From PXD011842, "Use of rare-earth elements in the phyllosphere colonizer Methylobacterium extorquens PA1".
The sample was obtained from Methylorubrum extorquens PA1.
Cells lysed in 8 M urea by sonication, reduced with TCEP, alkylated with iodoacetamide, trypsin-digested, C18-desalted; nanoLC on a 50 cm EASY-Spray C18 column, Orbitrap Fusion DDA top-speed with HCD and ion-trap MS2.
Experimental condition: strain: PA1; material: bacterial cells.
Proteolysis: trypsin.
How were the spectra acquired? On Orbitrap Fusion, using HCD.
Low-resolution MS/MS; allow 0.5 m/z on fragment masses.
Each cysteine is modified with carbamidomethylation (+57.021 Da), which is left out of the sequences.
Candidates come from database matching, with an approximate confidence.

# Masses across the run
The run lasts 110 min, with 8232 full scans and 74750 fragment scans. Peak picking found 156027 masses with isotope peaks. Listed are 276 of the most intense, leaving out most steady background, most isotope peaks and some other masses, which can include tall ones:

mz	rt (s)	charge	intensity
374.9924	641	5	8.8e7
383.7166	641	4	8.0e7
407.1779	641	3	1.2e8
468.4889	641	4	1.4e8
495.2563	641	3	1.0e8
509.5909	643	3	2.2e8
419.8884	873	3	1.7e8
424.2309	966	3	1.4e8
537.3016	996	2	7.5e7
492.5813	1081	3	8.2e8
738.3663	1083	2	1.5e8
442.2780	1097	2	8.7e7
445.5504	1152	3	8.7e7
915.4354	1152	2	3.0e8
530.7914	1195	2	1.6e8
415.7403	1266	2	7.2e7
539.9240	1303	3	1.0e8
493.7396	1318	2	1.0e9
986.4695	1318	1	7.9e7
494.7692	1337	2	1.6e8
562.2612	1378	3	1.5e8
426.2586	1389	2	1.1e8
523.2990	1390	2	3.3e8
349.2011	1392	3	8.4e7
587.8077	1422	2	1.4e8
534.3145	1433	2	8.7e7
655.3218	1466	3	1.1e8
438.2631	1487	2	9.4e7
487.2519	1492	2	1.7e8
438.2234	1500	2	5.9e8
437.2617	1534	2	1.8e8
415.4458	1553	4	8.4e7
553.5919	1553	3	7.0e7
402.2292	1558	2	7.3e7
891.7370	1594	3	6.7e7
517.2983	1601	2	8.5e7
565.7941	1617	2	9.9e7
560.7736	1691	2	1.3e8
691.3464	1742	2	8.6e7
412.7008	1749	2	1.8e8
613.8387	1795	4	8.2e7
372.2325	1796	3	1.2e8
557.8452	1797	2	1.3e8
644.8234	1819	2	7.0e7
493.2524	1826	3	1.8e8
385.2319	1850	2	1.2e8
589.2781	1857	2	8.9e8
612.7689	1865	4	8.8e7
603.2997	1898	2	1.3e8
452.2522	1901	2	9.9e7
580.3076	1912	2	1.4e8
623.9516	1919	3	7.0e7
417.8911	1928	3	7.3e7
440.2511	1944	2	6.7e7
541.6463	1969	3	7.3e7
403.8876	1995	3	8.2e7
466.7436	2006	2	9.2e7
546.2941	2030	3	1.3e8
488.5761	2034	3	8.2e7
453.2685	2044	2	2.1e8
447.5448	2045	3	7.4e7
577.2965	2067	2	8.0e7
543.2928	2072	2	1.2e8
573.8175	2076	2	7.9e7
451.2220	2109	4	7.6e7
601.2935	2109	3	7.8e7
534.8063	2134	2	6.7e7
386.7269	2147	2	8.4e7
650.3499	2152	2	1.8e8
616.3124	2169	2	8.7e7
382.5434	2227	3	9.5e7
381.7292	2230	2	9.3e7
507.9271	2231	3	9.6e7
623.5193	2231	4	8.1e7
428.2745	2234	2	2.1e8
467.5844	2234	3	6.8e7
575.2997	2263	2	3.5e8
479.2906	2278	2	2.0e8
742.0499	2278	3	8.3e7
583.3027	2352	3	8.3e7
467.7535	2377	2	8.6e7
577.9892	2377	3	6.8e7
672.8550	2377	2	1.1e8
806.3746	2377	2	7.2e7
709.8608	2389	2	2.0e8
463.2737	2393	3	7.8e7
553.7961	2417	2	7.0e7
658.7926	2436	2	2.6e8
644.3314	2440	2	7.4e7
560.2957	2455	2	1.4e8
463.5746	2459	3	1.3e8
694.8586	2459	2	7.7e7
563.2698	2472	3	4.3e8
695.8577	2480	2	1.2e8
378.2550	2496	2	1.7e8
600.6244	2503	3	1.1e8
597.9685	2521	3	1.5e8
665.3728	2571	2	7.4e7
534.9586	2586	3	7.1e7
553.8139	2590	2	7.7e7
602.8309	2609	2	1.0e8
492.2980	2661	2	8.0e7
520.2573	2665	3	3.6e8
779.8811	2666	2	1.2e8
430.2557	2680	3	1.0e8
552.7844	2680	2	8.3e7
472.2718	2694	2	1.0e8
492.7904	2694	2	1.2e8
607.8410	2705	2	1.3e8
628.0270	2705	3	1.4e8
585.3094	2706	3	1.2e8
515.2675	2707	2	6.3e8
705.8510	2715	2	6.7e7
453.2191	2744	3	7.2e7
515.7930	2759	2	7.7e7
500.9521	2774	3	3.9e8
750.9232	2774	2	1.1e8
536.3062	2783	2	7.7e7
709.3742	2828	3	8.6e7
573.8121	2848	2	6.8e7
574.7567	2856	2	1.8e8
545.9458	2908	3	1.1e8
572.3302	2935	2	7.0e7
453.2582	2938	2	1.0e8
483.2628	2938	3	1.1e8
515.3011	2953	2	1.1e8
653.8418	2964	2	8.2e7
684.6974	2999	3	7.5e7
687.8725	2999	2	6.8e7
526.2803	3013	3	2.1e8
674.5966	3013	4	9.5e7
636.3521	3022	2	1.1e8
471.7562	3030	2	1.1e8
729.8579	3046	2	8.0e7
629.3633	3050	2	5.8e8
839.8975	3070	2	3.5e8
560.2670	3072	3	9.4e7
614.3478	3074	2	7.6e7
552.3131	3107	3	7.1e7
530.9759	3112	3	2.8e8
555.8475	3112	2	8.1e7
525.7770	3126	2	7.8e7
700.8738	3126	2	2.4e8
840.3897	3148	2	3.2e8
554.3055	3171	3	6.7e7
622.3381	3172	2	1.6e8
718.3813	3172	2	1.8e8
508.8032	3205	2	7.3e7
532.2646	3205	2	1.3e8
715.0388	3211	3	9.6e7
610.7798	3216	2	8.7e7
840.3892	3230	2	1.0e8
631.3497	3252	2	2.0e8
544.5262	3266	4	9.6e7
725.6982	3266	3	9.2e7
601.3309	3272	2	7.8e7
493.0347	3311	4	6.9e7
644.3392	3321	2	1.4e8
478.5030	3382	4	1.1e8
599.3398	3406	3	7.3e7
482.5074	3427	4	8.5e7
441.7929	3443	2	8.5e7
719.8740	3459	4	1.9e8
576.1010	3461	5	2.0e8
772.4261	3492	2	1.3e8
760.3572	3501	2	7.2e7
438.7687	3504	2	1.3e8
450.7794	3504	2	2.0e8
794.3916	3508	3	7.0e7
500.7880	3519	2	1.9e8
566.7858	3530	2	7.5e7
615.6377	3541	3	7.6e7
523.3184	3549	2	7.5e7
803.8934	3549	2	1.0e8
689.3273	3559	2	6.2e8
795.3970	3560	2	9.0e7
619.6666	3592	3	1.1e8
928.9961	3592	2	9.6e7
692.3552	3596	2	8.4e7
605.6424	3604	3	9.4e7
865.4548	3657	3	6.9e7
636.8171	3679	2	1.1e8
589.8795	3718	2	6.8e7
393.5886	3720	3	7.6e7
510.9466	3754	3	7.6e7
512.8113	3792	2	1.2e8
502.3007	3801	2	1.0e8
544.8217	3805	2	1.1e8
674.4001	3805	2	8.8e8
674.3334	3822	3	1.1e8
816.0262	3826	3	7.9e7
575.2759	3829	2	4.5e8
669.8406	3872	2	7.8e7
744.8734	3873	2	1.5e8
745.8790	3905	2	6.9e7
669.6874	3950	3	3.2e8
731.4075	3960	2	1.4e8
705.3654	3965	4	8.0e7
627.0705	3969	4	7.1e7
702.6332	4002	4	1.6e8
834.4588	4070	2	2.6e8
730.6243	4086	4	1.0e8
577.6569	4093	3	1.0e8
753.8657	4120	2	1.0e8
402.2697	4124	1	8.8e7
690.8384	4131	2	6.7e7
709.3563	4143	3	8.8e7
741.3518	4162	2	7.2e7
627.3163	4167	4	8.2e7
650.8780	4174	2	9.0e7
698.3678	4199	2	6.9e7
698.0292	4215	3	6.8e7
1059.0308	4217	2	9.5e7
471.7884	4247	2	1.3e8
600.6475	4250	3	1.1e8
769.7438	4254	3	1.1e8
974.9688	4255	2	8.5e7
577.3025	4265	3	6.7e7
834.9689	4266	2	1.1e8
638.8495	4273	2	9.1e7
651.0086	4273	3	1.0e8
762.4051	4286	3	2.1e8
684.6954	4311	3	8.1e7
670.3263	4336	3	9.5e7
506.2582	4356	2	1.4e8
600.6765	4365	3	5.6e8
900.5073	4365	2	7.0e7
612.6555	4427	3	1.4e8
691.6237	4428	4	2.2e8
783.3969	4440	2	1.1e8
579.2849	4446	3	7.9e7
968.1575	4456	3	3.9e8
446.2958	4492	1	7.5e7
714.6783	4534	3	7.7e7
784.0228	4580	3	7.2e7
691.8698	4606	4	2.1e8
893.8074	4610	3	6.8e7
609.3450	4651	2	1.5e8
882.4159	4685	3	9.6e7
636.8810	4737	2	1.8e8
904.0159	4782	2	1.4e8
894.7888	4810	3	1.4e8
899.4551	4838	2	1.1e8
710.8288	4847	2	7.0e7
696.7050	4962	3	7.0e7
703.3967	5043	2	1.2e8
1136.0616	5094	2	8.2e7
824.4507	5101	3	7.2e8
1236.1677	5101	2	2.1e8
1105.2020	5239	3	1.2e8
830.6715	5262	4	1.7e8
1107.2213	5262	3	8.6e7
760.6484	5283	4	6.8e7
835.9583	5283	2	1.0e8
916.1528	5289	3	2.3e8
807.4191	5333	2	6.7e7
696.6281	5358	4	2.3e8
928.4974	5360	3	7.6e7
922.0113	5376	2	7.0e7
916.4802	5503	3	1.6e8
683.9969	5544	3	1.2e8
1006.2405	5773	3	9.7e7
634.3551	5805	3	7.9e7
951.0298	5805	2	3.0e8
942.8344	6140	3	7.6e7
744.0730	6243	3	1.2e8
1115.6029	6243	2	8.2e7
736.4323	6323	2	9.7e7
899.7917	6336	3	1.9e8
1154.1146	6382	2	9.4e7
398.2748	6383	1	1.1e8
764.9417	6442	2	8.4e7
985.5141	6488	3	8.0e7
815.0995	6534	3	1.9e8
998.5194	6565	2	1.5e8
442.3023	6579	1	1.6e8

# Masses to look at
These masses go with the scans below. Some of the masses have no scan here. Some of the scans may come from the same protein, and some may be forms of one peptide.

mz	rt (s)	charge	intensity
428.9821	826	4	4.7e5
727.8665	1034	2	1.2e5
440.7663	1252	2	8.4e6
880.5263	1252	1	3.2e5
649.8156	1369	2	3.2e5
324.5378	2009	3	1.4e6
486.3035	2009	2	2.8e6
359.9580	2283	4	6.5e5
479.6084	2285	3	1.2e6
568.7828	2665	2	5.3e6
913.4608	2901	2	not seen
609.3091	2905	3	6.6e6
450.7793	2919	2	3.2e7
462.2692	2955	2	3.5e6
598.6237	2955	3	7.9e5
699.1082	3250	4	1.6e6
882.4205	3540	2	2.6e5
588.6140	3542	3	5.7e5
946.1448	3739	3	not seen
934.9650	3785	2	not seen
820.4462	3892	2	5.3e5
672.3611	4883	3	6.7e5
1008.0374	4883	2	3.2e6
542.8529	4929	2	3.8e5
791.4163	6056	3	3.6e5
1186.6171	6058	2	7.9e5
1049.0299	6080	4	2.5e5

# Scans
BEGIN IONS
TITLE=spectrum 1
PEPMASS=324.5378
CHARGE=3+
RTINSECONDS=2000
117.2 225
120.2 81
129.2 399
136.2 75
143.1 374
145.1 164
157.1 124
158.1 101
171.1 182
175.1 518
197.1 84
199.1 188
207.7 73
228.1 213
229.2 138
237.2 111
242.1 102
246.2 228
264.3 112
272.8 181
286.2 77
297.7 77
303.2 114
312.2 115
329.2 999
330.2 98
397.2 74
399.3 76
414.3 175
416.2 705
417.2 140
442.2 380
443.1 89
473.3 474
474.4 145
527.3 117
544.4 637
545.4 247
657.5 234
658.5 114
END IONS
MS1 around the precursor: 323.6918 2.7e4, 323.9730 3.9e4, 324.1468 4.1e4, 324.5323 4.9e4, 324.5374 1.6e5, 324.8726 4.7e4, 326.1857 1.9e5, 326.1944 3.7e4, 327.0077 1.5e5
Fragment annotation: 175.1 (y1); 303.2 (y2); 416.2 (y3); 473.3 (y4); 237.2 (y4(2+)); 544.4 (y5); 272.8 (y5(2+)); 657.5 (y6); 329.2 (y6(2+)); 414.3 (y8(2+)); 145.1 (b2); 157.1 (y1-18); 286.2 (y2-17); 527.3 (y5-17); 417.2 (y3 13C); 474.4 (y4 13C); 545.4 (y5 13C); 658.5 (y6 13C)
Candidates:
#1 SGGLLAGLKR - 0.99

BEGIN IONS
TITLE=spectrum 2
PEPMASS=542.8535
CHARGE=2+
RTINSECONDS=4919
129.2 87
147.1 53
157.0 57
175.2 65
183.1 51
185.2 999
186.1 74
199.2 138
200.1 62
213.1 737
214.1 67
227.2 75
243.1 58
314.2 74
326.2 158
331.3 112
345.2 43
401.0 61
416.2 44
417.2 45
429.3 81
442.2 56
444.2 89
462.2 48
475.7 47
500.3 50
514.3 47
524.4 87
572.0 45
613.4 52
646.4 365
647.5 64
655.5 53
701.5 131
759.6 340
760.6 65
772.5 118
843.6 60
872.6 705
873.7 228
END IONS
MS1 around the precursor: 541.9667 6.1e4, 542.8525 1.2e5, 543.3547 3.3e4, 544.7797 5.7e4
Fragment annotation: 147.1 (y1); 331.3 (y3); 444.2 (y4); 646.4 (y6); 759.6 (y7); 872.6 (y8); 213.1 (b2); 326.2 (b3); 129.2 (y1-18); 314.2 (y3-17); 185.2 (a2); 613.4 (a6); 647.5 (y6 13C); 760.6 (y7 13C); 873.7 (y8 13C)
Candidates:
#1 VILLSDILAK - 0.99

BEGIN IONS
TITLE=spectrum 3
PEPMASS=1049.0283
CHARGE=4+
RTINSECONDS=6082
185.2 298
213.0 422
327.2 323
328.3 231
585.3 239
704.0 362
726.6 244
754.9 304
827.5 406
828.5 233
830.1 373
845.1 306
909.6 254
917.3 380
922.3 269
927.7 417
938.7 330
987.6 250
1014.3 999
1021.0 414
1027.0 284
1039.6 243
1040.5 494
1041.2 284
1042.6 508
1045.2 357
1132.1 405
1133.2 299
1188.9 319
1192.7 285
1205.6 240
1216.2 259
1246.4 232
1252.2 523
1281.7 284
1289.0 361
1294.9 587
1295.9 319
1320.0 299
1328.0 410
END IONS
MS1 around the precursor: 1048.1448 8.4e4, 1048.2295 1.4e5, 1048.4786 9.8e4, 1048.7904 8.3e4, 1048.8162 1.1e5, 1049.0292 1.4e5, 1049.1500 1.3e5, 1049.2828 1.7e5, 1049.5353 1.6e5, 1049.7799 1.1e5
Fragment annotation: 909.6 (y15(2+)); 1132.1 (y19(2+)); 1205.6 (y20(2+)); 1252.2 (y34(3+)); 213.0 (b2); 327.2 (b3); 1188.9 (b23(2+)); 185.2 (a2); 1328.0 (y36(3+) or y23(2+))
Candidates:
#1 LVNLGNATGHPSFVMSASFTN[Deamidated]QTLAQIELWTNPGKYER - 0.25
#2 LVNLGNATGHPSFVMSASFTNQTLAQIELWTNPGKYER with an M+1 precursor - 0.05
#3 LVNLGNATGHPSFVMSASFTNQ[Deamidated]TLAQIELWTNPGKYER - 0.05
#4 LVNLGNATGHPSFVMSASFTNQTLAQIELWTN[Deamidated]PGKYER - 0.05
#5 something unlisted - 0.60

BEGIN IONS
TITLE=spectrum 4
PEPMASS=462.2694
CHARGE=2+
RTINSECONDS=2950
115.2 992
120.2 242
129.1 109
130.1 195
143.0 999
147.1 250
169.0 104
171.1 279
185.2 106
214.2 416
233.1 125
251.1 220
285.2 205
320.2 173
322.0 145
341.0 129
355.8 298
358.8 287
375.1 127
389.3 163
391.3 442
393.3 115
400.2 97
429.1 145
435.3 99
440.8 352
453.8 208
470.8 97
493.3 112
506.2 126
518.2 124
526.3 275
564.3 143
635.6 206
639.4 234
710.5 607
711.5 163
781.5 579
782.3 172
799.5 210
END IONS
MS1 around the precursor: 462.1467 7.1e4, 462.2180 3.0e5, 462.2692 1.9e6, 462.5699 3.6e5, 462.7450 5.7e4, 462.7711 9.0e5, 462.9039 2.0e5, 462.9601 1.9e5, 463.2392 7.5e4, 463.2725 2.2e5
Fragment annotation: 147.1 (y1); 389.3 (y3); 526.3 (y4); 639.4 (y5); 320.2 (y5(2+)); 710.5 (y6); 355.8 (y6(2+)); 781.5 (y7); 391.3 (y7(2+)); 143.0 (b1); 214.2 (b2); 285.2 (b3); 129.1 (y1-18); 130.1 (y1-17); 115.2 (a1); 711.5 (y6 13C); 782.3 (y7 13C)
Candidates:
#1 [Carbamyl]-VAALHLEK - 0.85
#2 something unlisted - 0.15

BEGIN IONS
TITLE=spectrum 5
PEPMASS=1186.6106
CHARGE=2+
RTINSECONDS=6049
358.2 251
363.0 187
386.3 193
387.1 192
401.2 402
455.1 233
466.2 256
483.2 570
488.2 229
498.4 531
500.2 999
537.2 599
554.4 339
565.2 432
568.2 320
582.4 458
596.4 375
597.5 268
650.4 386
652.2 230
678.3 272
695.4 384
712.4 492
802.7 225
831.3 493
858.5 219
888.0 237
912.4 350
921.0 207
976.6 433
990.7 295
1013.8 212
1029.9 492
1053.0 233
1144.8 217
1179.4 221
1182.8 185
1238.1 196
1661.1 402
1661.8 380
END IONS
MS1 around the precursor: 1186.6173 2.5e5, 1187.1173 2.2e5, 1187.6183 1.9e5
Fragment annotation: 498.4 (y4); 976.6 (y8); 1661.1 (y15); 831.3 (y15(2+)); 500.2 (b5); 1144.8 (y9-18); 483.2 (b5-17); 582.4 (b6-17); 695.4 (b7-17); 401.2 (b4 or y3); 712.4 (b7 or y6)
Candidates:
#1 NGDNVVLPGTAATWYTDVPLLR - 0.90

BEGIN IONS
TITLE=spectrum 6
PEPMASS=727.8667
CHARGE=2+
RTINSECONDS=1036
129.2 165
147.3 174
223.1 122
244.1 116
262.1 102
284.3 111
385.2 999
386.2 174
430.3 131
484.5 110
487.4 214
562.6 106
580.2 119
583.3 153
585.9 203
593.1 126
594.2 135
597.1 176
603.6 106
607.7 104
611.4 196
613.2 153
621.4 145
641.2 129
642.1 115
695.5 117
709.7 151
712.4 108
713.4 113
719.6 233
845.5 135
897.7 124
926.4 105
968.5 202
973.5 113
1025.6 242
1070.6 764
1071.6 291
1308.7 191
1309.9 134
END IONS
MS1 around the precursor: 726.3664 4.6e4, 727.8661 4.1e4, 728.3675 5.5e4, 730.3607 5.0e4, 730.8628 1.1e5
Fragment annotation: 147.3 (y1); 262.1 (y2); 430.3 (y4); 973.5 (y10); 1070.6 (y11); 385.2 (b3); 611.4 (b5); 712.4 (b6); 897.7 (b8); 968.5 (b9); 1025.6 (b10); 1308.7 (b13); 594.2 (b5-17); 695.5 (b6-17); 583.3 (a5); 129.2 (a1 or y1-18); 487.4 (y5 or y10(2+)); 386.2 (b3 13C); 1071.6 (y11 13C); 1309.9 (b13 13C)
Candidates:
#1 RIDPETGQAGPADK - 0.99

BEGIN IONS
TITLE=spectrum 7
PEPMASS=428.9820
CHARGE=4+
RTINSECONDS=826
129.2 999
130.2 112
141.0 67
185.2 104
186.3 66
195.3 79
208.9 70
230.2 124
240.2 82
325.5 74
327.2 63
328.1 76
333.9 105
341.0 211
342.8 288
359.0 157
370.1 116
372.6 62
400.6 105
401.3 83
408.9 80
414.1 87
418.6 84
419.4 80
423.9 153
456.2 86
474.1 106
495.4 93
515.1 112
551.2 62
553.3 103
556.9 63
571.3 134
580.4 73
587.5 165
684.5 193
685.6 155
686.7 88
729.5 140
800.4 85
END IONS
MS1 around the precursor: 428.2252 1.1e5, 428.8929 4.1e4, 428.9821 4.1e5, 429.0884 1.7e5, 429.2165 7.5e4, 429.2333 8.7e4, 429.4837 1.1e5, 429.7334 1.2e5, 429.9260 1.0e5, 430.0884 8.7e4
Fragment annotation: 195.3 (y3(2+)); 587.5 (y5); 684.5 (y6); 342.8 (y6(2+)); 515.1 (y9(2+)); 495.4 (y13(3+)); 230.2 (b2); 327.2 (b3); 800.4 (b7); 408.9 (b11(3+))
Candidates:
#1 TKPDDKDTKPPTEKL - 0.99

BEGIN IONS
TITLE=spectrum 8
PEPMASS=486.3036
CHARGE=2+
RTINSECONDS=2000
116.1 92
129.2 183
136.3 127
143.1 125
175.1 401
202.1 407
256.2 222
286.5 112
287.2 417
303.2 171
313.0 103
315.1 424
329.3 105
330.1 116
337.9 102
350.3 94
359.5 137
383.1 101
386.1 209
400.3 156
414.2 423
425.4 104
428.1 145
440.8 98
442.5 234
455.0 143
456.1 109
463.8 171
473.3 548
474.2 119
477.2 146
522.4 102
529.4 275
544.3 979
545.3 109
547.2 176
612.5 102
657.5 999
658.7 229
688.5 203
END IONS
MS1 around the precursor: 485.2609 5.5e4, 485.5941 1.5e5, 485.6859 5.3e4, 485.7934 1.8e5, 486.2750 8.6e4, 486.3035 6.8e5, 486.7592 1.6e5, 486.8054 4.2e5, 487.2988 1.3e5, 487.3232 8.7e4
The same neutral mass as scan 1, in a different charge state and at about the same time. Shared peaks include that scan's y1, y2, y4, y5, y6, y6(2+) and y8(2+).
Fragment annotation: 175.1 (y1); 303.2 (y2); 473.3 (y4); 544.3 (y5); 657.5 (y6); 329.3 (y6(2+)); 414.2 (y8(2+)); 202.1 (b3); 315.1 (b4); 428.1 (b5); 287.2 (a4); 400.3 (a5); 477.2 (precursor-18(2+)); 474.2 (y4 13C); 545.3 (y5 13C); 658.7 (y6 13C)
Candidates:
#1 SGGLLAGLKR - 0.99

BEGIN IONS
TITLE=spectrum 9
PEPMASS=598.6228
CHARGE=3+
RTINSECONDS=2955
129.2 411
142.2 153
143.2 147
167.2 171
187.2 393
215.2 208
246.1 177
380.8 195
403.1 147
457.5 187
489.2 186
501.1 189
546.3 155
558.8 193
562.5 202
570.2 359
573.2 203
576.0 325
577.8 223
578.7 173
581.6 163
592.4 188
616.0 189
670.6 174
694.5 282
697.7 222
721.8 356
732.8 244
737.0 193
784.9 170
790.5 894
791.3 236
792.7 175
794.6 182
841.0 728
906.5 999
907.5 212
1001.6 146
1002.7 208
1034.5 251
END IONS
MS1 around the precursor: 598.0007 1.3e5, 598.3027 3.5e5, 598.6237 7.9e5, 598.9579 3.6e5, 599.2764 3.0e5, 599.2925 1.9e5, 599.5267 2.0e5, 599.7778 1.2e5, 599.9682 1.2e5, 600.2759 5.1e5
Fragment annotation: 694.5 (y6); 906.5 (y8); 1034.5 (y9); 697.7 (y12(2+)); 732.8 (y13(2+)); 489.2 (y13(3+)); 790.5 (y14(2+)); 841.0 (y15(2+)); 215.2 (b2); 380.8 (b7(2+)); 187.2 (a2); 907.5 (y8 13C)
Candidates:
#1 ITDADDEKPDATSFLR - 0.90

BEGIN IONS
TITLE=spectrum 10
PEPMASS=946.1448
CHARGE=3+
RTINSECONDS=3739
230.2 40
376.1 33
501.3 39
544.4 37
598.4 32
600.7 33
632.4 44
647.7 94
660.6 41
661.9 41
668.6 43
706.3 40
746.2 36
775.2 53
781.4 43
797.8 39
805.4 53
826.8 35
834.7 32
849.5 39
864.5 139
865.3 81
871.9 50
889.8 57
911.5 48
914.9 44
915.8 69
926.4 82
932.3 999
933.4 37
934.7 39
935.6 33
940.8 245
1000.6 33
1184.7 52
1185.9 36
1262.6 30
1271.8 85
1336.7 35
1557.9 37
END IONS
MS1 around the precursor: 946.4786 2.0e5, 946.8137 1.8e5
Fragment annotation: 501.3 (y3); 864.5 (y6); 1336.7 (y10); 1184.7 (b11); 1271.8 (b12); 1557.9 (b15); 1262.6 (y9-17); 1000.6 (a9); 865.3 (y6 13C)
Candidates:
#1 LRPDQAAYIGVSQTGPFK[Carbamyl]PEHYRY - 0.35
#2 something unlisted - 0.65

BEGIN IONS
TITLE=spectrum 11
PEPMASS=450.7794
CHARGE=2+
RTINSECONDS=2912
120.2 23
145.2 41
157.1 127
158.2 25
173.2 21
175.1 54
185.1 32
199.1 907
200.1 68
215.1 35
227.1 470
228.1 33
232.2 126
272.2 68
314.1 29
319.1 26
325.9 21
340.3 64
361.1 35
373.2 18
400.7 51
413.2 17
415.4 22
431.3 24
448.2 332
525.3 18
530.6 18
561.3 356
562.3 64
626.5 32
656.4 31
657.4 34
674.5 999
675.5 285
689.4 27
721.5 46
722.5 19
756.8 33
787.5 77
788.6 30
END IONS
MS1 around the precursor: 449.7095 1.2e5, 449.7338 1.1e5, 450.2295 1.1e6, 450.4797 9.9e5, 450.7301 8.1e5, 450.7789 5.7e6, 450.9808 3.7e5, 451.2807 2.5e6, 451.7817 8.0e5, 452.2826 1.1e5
Fragment annotation: 175.1 (y1); 232.2 (y2); 361.1 (y3); 448.2 (y4); 561.3 (y5); 674.5 (y6); 787.5 (y7); 227.1 (b2); 340.3 (b3); 157.1 (y1-18); 215.1 (y2-17); 431.3 (y4-17); 656.4 (y6-18); 657.4 (y6-17); 199.1 (a2); 562.3 (y5 13C); 675.5 (y6 13C); 788.6 (y7 13C)
Candidates:
#1 IILLSEGR - 0.99

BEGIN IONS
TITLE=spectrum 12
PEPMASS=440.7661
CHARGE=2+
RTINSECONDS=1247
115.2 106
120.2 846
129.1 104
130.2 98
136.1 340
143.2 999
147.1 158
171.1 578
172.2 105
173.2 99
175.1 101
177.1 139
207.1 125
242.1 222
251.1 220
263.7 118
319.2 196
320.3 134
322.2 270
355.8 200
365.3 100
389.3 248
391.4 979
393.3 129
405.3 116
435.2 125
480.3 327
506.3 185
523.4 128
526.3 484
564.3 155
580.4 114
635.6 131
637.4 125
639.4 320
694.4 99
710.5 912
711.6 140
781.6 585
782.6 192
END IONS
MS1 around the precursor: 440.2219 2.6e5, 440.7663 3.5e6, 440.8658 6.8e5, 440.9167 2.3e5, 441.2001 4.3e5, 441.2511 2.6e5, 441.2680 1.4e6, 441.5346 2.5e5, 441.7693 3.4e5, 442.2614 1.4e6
Relative to scan 4, this peptide measures about 43.01 Da lighter. The peaks in common include scan 4's y1, y3, y4, y5, y6, y6(2+), y7 and y7(2+). Moved by the same mass: scan 4's b2 to 171.1, b3 to 242.1.
Fragment annotation: 147.1 (y1); 389.3 (y3); 526.3 (y4); 263.7 (y4(2+)); 639.4 (y5); 710.5 (y6); 355.8 (y6(2+)); 781.6 (y7); 391.4 (y7(2+)); 171.1 (b2); 242.1 (b3); 129.1 (y1-18); 143.2 (a2); 711.6 (y6 13C); 782.6 (y7 13C)
Candidates:
#1 VAALHLEK - 0.99

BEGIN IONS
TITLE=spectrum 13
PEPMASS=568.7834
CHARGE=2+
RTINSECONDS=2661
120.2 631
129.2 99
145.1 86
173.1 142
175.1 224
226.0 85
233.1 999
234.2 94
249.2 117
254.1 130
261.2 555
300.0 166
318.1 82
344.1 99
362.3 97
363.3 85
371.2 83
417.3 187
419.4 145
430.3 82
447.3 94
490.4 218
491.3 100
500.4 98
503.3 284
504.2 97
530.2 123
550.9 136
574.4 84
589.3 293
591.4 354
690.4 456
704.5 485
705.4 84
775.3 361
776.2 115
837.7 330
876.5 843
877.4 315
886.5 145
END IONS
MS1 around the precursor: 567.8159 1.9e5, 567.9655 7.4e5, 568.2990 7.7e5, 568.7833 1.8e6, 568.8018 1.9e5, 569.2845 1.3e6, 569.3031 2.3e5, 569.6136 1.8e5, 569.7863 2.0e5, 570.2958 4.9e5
Fragment annotation: 175.1 (y1); 417.3 (y3); 589.3 (y5); 704.5 (y6); 775.3 (y7); 876.5 (y8); 261.2 (b2); 362.3 (b3); 530.2 (b5-18); 233.1 (a2); 120.2 (immonium F); 705.4 (y6 13C); 776.2 (y7 13C); 877.4 (y8 13C)
Candidates:
#1 IFTADGDLER - 0.99

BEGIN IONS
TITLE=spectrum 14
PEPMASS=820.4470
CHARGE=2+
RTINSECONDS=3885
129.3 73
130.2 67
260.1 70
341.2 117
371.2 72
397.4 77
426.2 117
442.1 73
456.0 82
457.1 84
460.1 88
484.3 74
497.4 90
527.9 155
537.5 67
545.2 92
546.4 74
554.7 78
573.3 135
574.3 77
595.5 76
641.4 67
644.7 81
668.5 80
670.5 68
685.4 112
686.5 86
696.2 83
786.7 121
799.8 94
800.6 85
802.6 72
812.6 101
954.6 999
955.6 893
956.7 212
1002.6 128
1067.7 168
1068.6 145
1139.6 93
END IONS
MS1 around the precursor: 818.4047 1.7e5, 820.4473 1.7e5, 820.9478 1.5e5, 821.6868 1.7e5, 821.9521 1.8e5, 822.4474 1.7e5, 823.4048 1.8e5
Fragment annotation: 685.4 (y6); 786.7 (y7); 954.6 (y9); 1067.7 (y10); 371.2 (b4); 573.3 (b6); 686.5 (b7); 484.3 (b5-18); 668.5 (y6-17 or b7-18)
Candidates:
#1 LAEGMALPATPQVSVR - 0.90

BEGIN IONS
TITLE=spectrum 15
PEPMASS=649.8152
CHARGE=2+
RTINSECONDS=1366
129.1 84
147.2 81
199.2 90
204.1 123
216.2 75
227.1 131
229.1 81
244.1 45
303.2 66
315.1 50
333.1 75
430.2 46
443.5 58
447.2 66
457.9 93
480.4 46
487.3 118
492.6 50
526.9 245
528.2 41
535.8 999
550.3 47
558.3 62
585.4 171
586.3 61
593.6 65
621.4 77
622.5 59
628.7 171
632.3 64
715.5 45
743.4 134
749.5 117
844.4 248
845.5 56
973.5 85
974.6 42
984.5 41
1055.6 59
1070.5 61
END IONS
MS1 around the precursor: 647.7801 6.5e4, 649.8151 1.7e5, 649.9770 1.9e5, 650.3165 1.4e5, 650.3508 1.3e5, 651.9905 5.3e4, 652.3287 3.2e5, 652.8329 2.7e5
Against scan 6, the neutral mass is about 156.10 Da lighter. Recurring here: that scan's y1, y4, y10 and y11. Shifted by that mass: scan 6's b3 to 229.1 (b2 here).
Fragment annotation: 147.2 (y1); 333.1 (y3); 430.2 (y4); 487.3 (y5); 558.3 (y6); 743.4 (y8); 844.4 (y9); 973.5 (y10); 1070.5 (y11); 535.8 (y11(2+)); 229.1 (b2); 129.1 (y1-18); 244.1 (y2-18); 315.1 (y3-18); 526.9 (y11-18(2+)); 528.2 (a5); 585.4 (a6); 845.5 (y9 13C); 974.6 (y10 13C)
Candidates:
#1 IDPETGQAGPADK - 0.99

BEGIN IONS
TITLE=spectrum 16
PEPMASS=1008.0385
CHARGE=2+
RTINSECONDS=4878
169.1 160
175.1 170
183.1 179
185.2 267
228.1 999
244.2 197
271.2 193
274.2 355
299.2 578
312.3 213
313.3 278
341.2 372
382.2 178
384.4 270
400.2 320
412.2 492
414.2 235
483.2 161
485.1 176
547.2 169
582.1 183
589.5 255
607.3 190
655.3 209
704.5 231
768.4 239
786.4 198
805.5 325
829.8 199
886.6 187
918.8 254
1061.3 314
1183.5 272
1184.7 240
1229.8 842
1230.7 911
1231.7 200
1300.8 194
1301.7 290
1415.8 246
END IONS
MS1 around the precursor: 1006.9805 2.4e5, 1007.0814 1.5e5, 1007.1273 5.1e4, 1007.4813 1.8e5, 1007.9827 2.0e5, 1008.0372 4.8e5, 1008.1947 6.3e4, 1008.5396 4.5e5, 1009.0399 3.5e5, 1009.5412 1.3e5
Fragment annotation: 175.1 (y1); 274.2 (y2); 589.5 (y5); 704.5 (y6); 805.5 (y7); 918.8 (y8); 1229.8 (y11); 1300.8 (y12); 1415.8 (y13); 228.1 (b3); 341.2 (b4); 412.2 (b5); 786.4 (b9); 768.4 (b9-18); 313.3 (a4); 384.4 (a5)
Candidates:
#1 GAVIATSDAPLTLTDSLDVR - 0.99

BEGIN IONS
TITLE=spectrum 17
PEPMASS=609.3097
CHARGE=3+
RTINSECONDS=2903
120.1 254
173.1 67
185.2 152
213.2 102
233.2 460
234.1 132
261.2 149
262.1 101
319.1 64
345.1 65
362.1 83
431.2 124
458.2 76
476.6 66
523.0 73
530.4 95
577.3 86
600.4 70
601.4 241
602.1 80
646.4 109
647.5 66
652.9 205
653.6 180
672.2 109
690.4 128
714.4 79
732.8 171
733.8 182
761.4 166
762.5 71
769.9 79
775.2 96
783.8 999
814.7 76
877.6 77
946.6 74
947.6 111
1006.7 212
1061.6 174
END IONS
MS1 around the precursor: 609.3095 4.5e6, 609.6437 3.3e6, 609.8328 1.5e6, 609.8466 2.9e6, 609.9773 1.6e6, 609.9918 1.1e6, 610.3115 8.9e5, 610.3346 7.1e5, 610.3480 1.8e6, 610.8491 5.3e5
Fragment annotation: 345.1 (y3); 173.1 (y3(2+)); 458.2 (y4); 646.4 (y6); 946.6 (y9); 1061.6 (y10); 652.9 (y13(2+)); 783.8 (y15(2+)); 261.2 (b2); 362.1 (b3); 233.2 (a2); 120.1 (immonium F)
Candidates:
#1 FITCGSVDDGKSTLIGR - 0.99

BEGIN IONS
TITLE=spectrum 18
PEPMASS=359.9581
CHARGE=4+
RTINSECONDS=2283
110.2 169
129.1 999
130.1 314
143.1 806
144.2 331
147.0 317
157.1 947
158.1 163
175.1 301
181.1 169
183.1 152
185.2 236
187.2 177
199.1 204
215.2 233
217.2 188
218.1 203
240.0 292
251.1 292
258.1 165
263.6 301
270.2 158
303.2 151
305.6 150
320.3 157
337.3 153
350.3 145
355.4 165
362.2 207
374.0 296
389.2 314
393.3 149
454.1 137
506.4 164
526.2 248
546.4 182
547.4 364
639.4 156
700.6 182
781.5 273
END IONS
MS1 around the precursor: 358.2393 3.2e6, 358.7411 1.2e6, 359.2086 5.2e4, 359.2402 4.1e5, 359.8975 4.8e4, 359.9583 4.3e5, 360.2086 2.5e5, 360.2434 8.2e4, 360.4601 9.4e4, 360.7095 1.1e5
Against scan 12, the neutral mass is about 556.29 Da heavier. Shared peaks include that scan's y1, y3, y4, y4(2+), y5 and y7.
Fragment annotation: 147.0 (y1); 389.2 (y3); 526.2 (y4); 263.6 (y4(2+)); 639.4 (y5); 781.5 (y7); 185.2 (b2); 350.3 (b10(3+)); 129.1 (y1-18); 258.1 (y2-18); 157.1 (a2); 110.2 (immonium H)
Candidates:
#1 ALDEKVAALHLEK - 0.99

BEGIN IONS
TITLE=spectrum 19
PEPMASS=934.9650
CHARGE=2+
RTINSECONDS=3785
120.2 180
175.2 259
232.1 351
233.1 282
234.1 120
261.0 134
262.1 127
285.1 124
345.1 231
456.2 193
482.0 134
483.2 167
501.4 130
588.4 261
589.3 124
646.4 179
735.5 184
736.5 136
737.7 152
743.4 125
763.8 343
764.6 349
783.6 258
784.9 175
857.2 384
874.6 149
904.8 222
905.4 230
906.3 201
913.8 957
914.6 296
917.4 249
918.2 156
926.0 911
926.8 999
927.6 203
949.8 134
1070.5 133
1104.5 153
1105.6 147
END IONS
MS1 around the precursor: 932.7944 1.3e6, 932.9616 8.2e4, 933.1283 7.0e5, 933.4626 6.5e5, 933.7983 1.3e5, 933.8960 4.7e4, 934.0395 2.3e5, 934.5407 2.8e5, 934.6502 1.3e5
Fragment annotation: 175.2 (y1); 232.1 (y2); 345.1 (y3); 646.4 (y6); 874.6 (y8); 1104.5 (y10); 261.0 (b2); 926.0 (precursor-18(2+)); 926.8 (precursor-17(2+))
Candidates:
#1 FITCGSVDDGK[Carbamyl]STLIGR - 0.40
#2 something unlisted - 0.60

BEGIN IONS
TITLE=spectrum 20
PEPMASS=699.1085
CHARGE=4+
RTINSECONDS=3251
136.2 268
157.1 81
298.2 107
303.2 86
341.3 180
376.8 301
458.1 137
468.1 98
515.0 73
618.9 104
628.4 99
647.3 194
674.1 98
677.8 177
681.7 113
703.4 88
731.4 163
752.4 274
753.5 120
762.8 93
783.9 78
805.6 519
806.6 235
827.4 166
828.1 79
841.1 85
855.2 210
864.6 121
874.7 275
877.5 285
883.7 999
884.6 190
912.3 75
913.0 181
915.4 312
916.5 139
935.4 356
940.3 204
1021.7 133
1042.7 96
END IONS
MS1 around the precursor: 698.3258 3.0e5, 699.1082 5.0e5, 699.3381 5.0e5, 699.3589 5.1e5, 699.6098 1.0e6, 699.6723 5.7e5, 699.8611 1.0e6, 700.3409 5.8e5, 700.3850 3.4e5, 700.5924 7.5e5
Fragment annotation: 864.6 (y6); 618.9 (y9(2+)); 805.6 (y13(2+)); 855.2 (y14(2+)); 883.7 (y15(2+)); 940.3 (y16(2+)); 1021.7 (y17(2+)); 341.3 (b6(2+)); 752.4 (b7); 376.8 (b7(2+)); 915.4 (b8); 515.0 (b9(2+)); 828.1 (b16(2+)); 874.7 (y15-18(2+)); 681.7 (y17(3+) or b6); 136.2 (immonium Y); 753.5 (b7 13C); 916.5 (b8 13C)
Candidates:
#1 LRPDQAAYIGVSQTGPFKPEHYRY - 0.90

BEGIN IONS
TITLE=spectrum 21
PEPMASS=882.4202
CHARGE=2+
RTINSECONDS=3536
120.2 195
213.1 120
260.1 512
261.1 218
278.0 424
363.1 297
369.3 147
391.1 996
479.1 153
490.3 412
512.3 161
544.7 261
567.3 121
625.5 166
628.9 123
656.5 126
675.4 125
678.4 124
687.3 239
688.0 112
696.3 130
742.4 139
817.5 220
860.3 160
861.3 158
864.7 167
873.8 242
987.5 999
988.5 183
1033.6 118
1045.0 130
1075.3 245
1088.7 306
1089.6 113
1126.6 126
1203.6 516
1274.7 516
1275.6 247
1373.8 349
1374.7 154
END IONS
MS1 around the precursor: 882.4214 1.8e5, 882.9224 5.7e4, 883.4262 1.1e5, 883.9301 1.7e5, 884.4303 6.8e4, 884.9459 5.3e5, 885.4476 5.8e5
Fragment annotation: 567.3 (y4); 696.3 (y5); 987.5 (y8); 1088.7 (y9); 544.7 (y9(2+)); 1203.6 (y10); 1274.7 (y11); 1373.8 (y12); 687.3 (y12(2+)); 817.5 (y14(2+)); 278.0 (b2); 391.1 (b3); 490.3 (b4); 628.9 (y11-18(2+)); 260.1 (b2-18); 363.1 (a3); 678.4 (y5-18 or y12-18(2+)); 873.8 (precursor-18(2+)); 120.2 (immonium F); 988.5 (y8 13C); 1089.6 (y9 13C); 1275.6 (y11 13C); 1374.7 (y12 13C)
Candidates:
#1 [Carbamyl]-SFIVADTPGHEQYTR - 0.90

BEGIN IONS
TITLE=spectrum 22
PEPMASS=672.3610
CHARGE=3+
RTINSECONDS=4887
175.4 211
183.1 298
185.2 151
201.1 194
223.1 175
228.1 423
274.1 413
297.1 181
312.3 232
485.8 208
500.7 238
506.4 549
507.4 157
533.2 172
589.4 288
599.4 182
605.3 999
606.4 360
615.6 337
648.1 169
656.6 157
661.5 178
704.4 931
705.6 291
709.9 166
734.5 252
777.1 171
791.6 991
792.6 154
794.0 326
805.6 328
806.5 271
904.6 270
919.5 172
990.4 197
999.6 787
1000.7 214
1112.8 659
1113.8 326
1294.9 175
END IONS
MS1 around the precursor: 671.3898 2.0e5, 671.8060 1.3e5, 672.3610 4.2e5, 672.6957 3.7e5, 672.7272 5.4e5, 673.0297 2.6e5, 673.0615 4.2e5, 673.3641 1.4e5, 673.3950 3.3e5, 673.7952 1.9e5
The same neutral mass as scan 16, at another charge and at about the same time. Recurring here: scan 16's b3, y1, y2, y5, y6 and y7.
Fragment annotation: 175.4 (y1); 274.1 (y2); 589.4 (y5); 704.4 (y6); 805.6 (y7); 615.6 (y11(2+)); 228.1 (b3); 656.6 (b14(2+))
Candidates:
#1 GAVIATSDAPLTLTDSLDVR - 0.90

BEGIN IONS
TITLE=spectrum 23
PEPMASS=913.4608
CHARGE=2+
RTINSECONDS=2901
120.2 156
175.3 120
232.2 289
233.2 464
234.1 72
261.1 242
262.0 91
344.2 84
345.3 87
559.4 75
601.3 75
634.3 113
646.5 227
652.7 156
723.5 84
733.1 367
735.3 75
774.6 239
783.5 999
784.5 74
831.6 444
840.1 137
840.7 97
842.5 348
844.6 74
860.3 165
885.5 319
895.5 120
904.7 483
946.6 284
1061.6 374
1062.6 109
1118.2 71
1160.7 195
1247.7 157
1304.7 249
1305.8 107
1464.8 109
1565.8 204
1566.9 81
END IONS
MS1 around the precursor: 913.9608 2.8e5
The same neutral mass as scan 17, at another charge and at about the same time. Shared peaks include that scan's b2, y3, y6, y9, y10 and y15(2+).
Fragment annotation: 175.3 (y1); 232.2 (y2); 345.3 (y3); 559.4 (y5); 646.5 (y6); 774.6 (y7); 831.6 (y8); 946.6 (y9); 1061.6 (y10); 1160.7 (y11); 1247.7 (y12); 1304.7 (y13); 1464.8 (y14); 733.1 (y14(2+)); 1565.8 (y15); 783.5 (y15(2+)); 840.1 (y16(2+)); 261.1 (b2); 634.3 (b12(2+)); 344.2 (b3-18); 233.2 (a2); 904.7 (precursor-18(2+)); 1062.6 (y10 13C); 1305.8 (y13 13C); 1566.9 (y15 13C)
Candidates:
#1 FITCGSVDDGKSTLIGR - 0.99

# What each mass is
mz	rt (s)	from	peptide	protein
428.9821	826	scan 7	TKPDDKDTKPPTEKL	a variant or close relative of Putative metallopeptidase (A0A2N9AT34)
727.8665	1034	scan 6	RIDPETGQAGPADK	cysN
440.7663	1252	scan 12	VAALHLEK	ahcY
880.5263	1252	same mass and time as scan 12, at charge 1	VAALHLEK	ahcY
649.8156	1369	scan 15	IDPETGQAGPADK	cysN
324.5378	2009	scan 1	SGGLLAGLKR	cysN
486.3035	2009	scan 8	SGGLLAGLKR	cysN
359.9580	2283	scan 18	ALDEKVAALHLEK	ahcY
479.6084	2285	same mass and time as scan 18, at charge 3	ALDEKVAALHLEK	ahcY
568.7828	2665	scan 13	IFTADGDLER	cysN
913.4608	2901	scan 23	FITCGSVDDGKSTLIGR	cysN
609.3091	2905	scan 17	FITCGSVDDGKSTLIGR	cysN
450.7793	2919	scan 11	IILLSEGR	ahcY
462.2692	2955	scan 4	[Carbamyl]-VAALHLEK	ahcY
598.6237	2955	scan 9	ITDADDEKPDATSFLR	Putative metallopeptidase (A0A2N9AT34)
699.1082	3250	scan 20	LRPDQAAYIGVSQTGPFKPEHYRY	ahcY
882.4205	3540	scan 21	[Carbamyl]-SFIVADTPGHEQYTR	cysN
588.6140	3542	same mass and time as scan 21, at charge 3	[Carbamyl]-SFIVADTPGHEQYTR	cysN
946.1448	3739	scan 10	LRPDQAAYIGVSQTGPFK[Carbamyl]PEHYRY (only a guess)	ahcY, if the peptide is right
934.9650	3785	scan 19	FITCGSVDDGK[Carbamyl]STLIGR (only a guess)	cysN, if the peptide is right
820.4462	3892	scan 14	LAEGMALPATPQVSVR	Putative metallopeptidase (A0A2N9AT34)
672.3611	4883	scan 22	GAVIATSDAPLTLTDSLDVR	cysN
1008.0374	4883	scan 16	GAVIATSDAPLTLTDSLDVR	cysN
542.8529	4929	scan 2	VILLSDILAK	Putative metallopeptidase (A0A2N9AT34)
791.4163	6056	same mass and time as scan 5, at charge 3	NGDNVVLPGTAATWYTDVPLLR	cysN
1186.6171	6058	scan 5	NGDNVVLPGTAATWYTDVPLLR	cysN
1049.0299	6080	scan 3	LVNLGNATGHPSFVMSASFTN[Deamidated]QTLAQIELWTNPGKYER (only a guess)	ahcY, if the peptide is right

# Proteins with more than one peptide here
- Scans 1, 5, 6, 8, 13, 15, 16, 17, 21, 22 and 23: 8 peptides of Sulfate adenylyltransferase subunit 1 (cysN, A9W4X1, Methylorubrum extorquens). These scans cover residues 27-43, 105-119, 205-226, 288-297, 317-336, 370-383 and 456-465 of its 469 residues. Scan 19 may belong here too.
- Scans 2, 7, 9 and 14: 4 peptides of Putative metallopeptidase (TK0001_3917, A0A2N9AT34, Methylorubrum extorquens) or of its close relatives.
- Scans 4, 11, 12, 18 and 20: 4 peptides of Adenosylhomocysteinase (ahcY, A9VYP7, Methylorubrum extorquens). These scans cover residues 372-379, 425-437 and 445-468 of its 468 residues. Scans 3 and 10 may belong here too.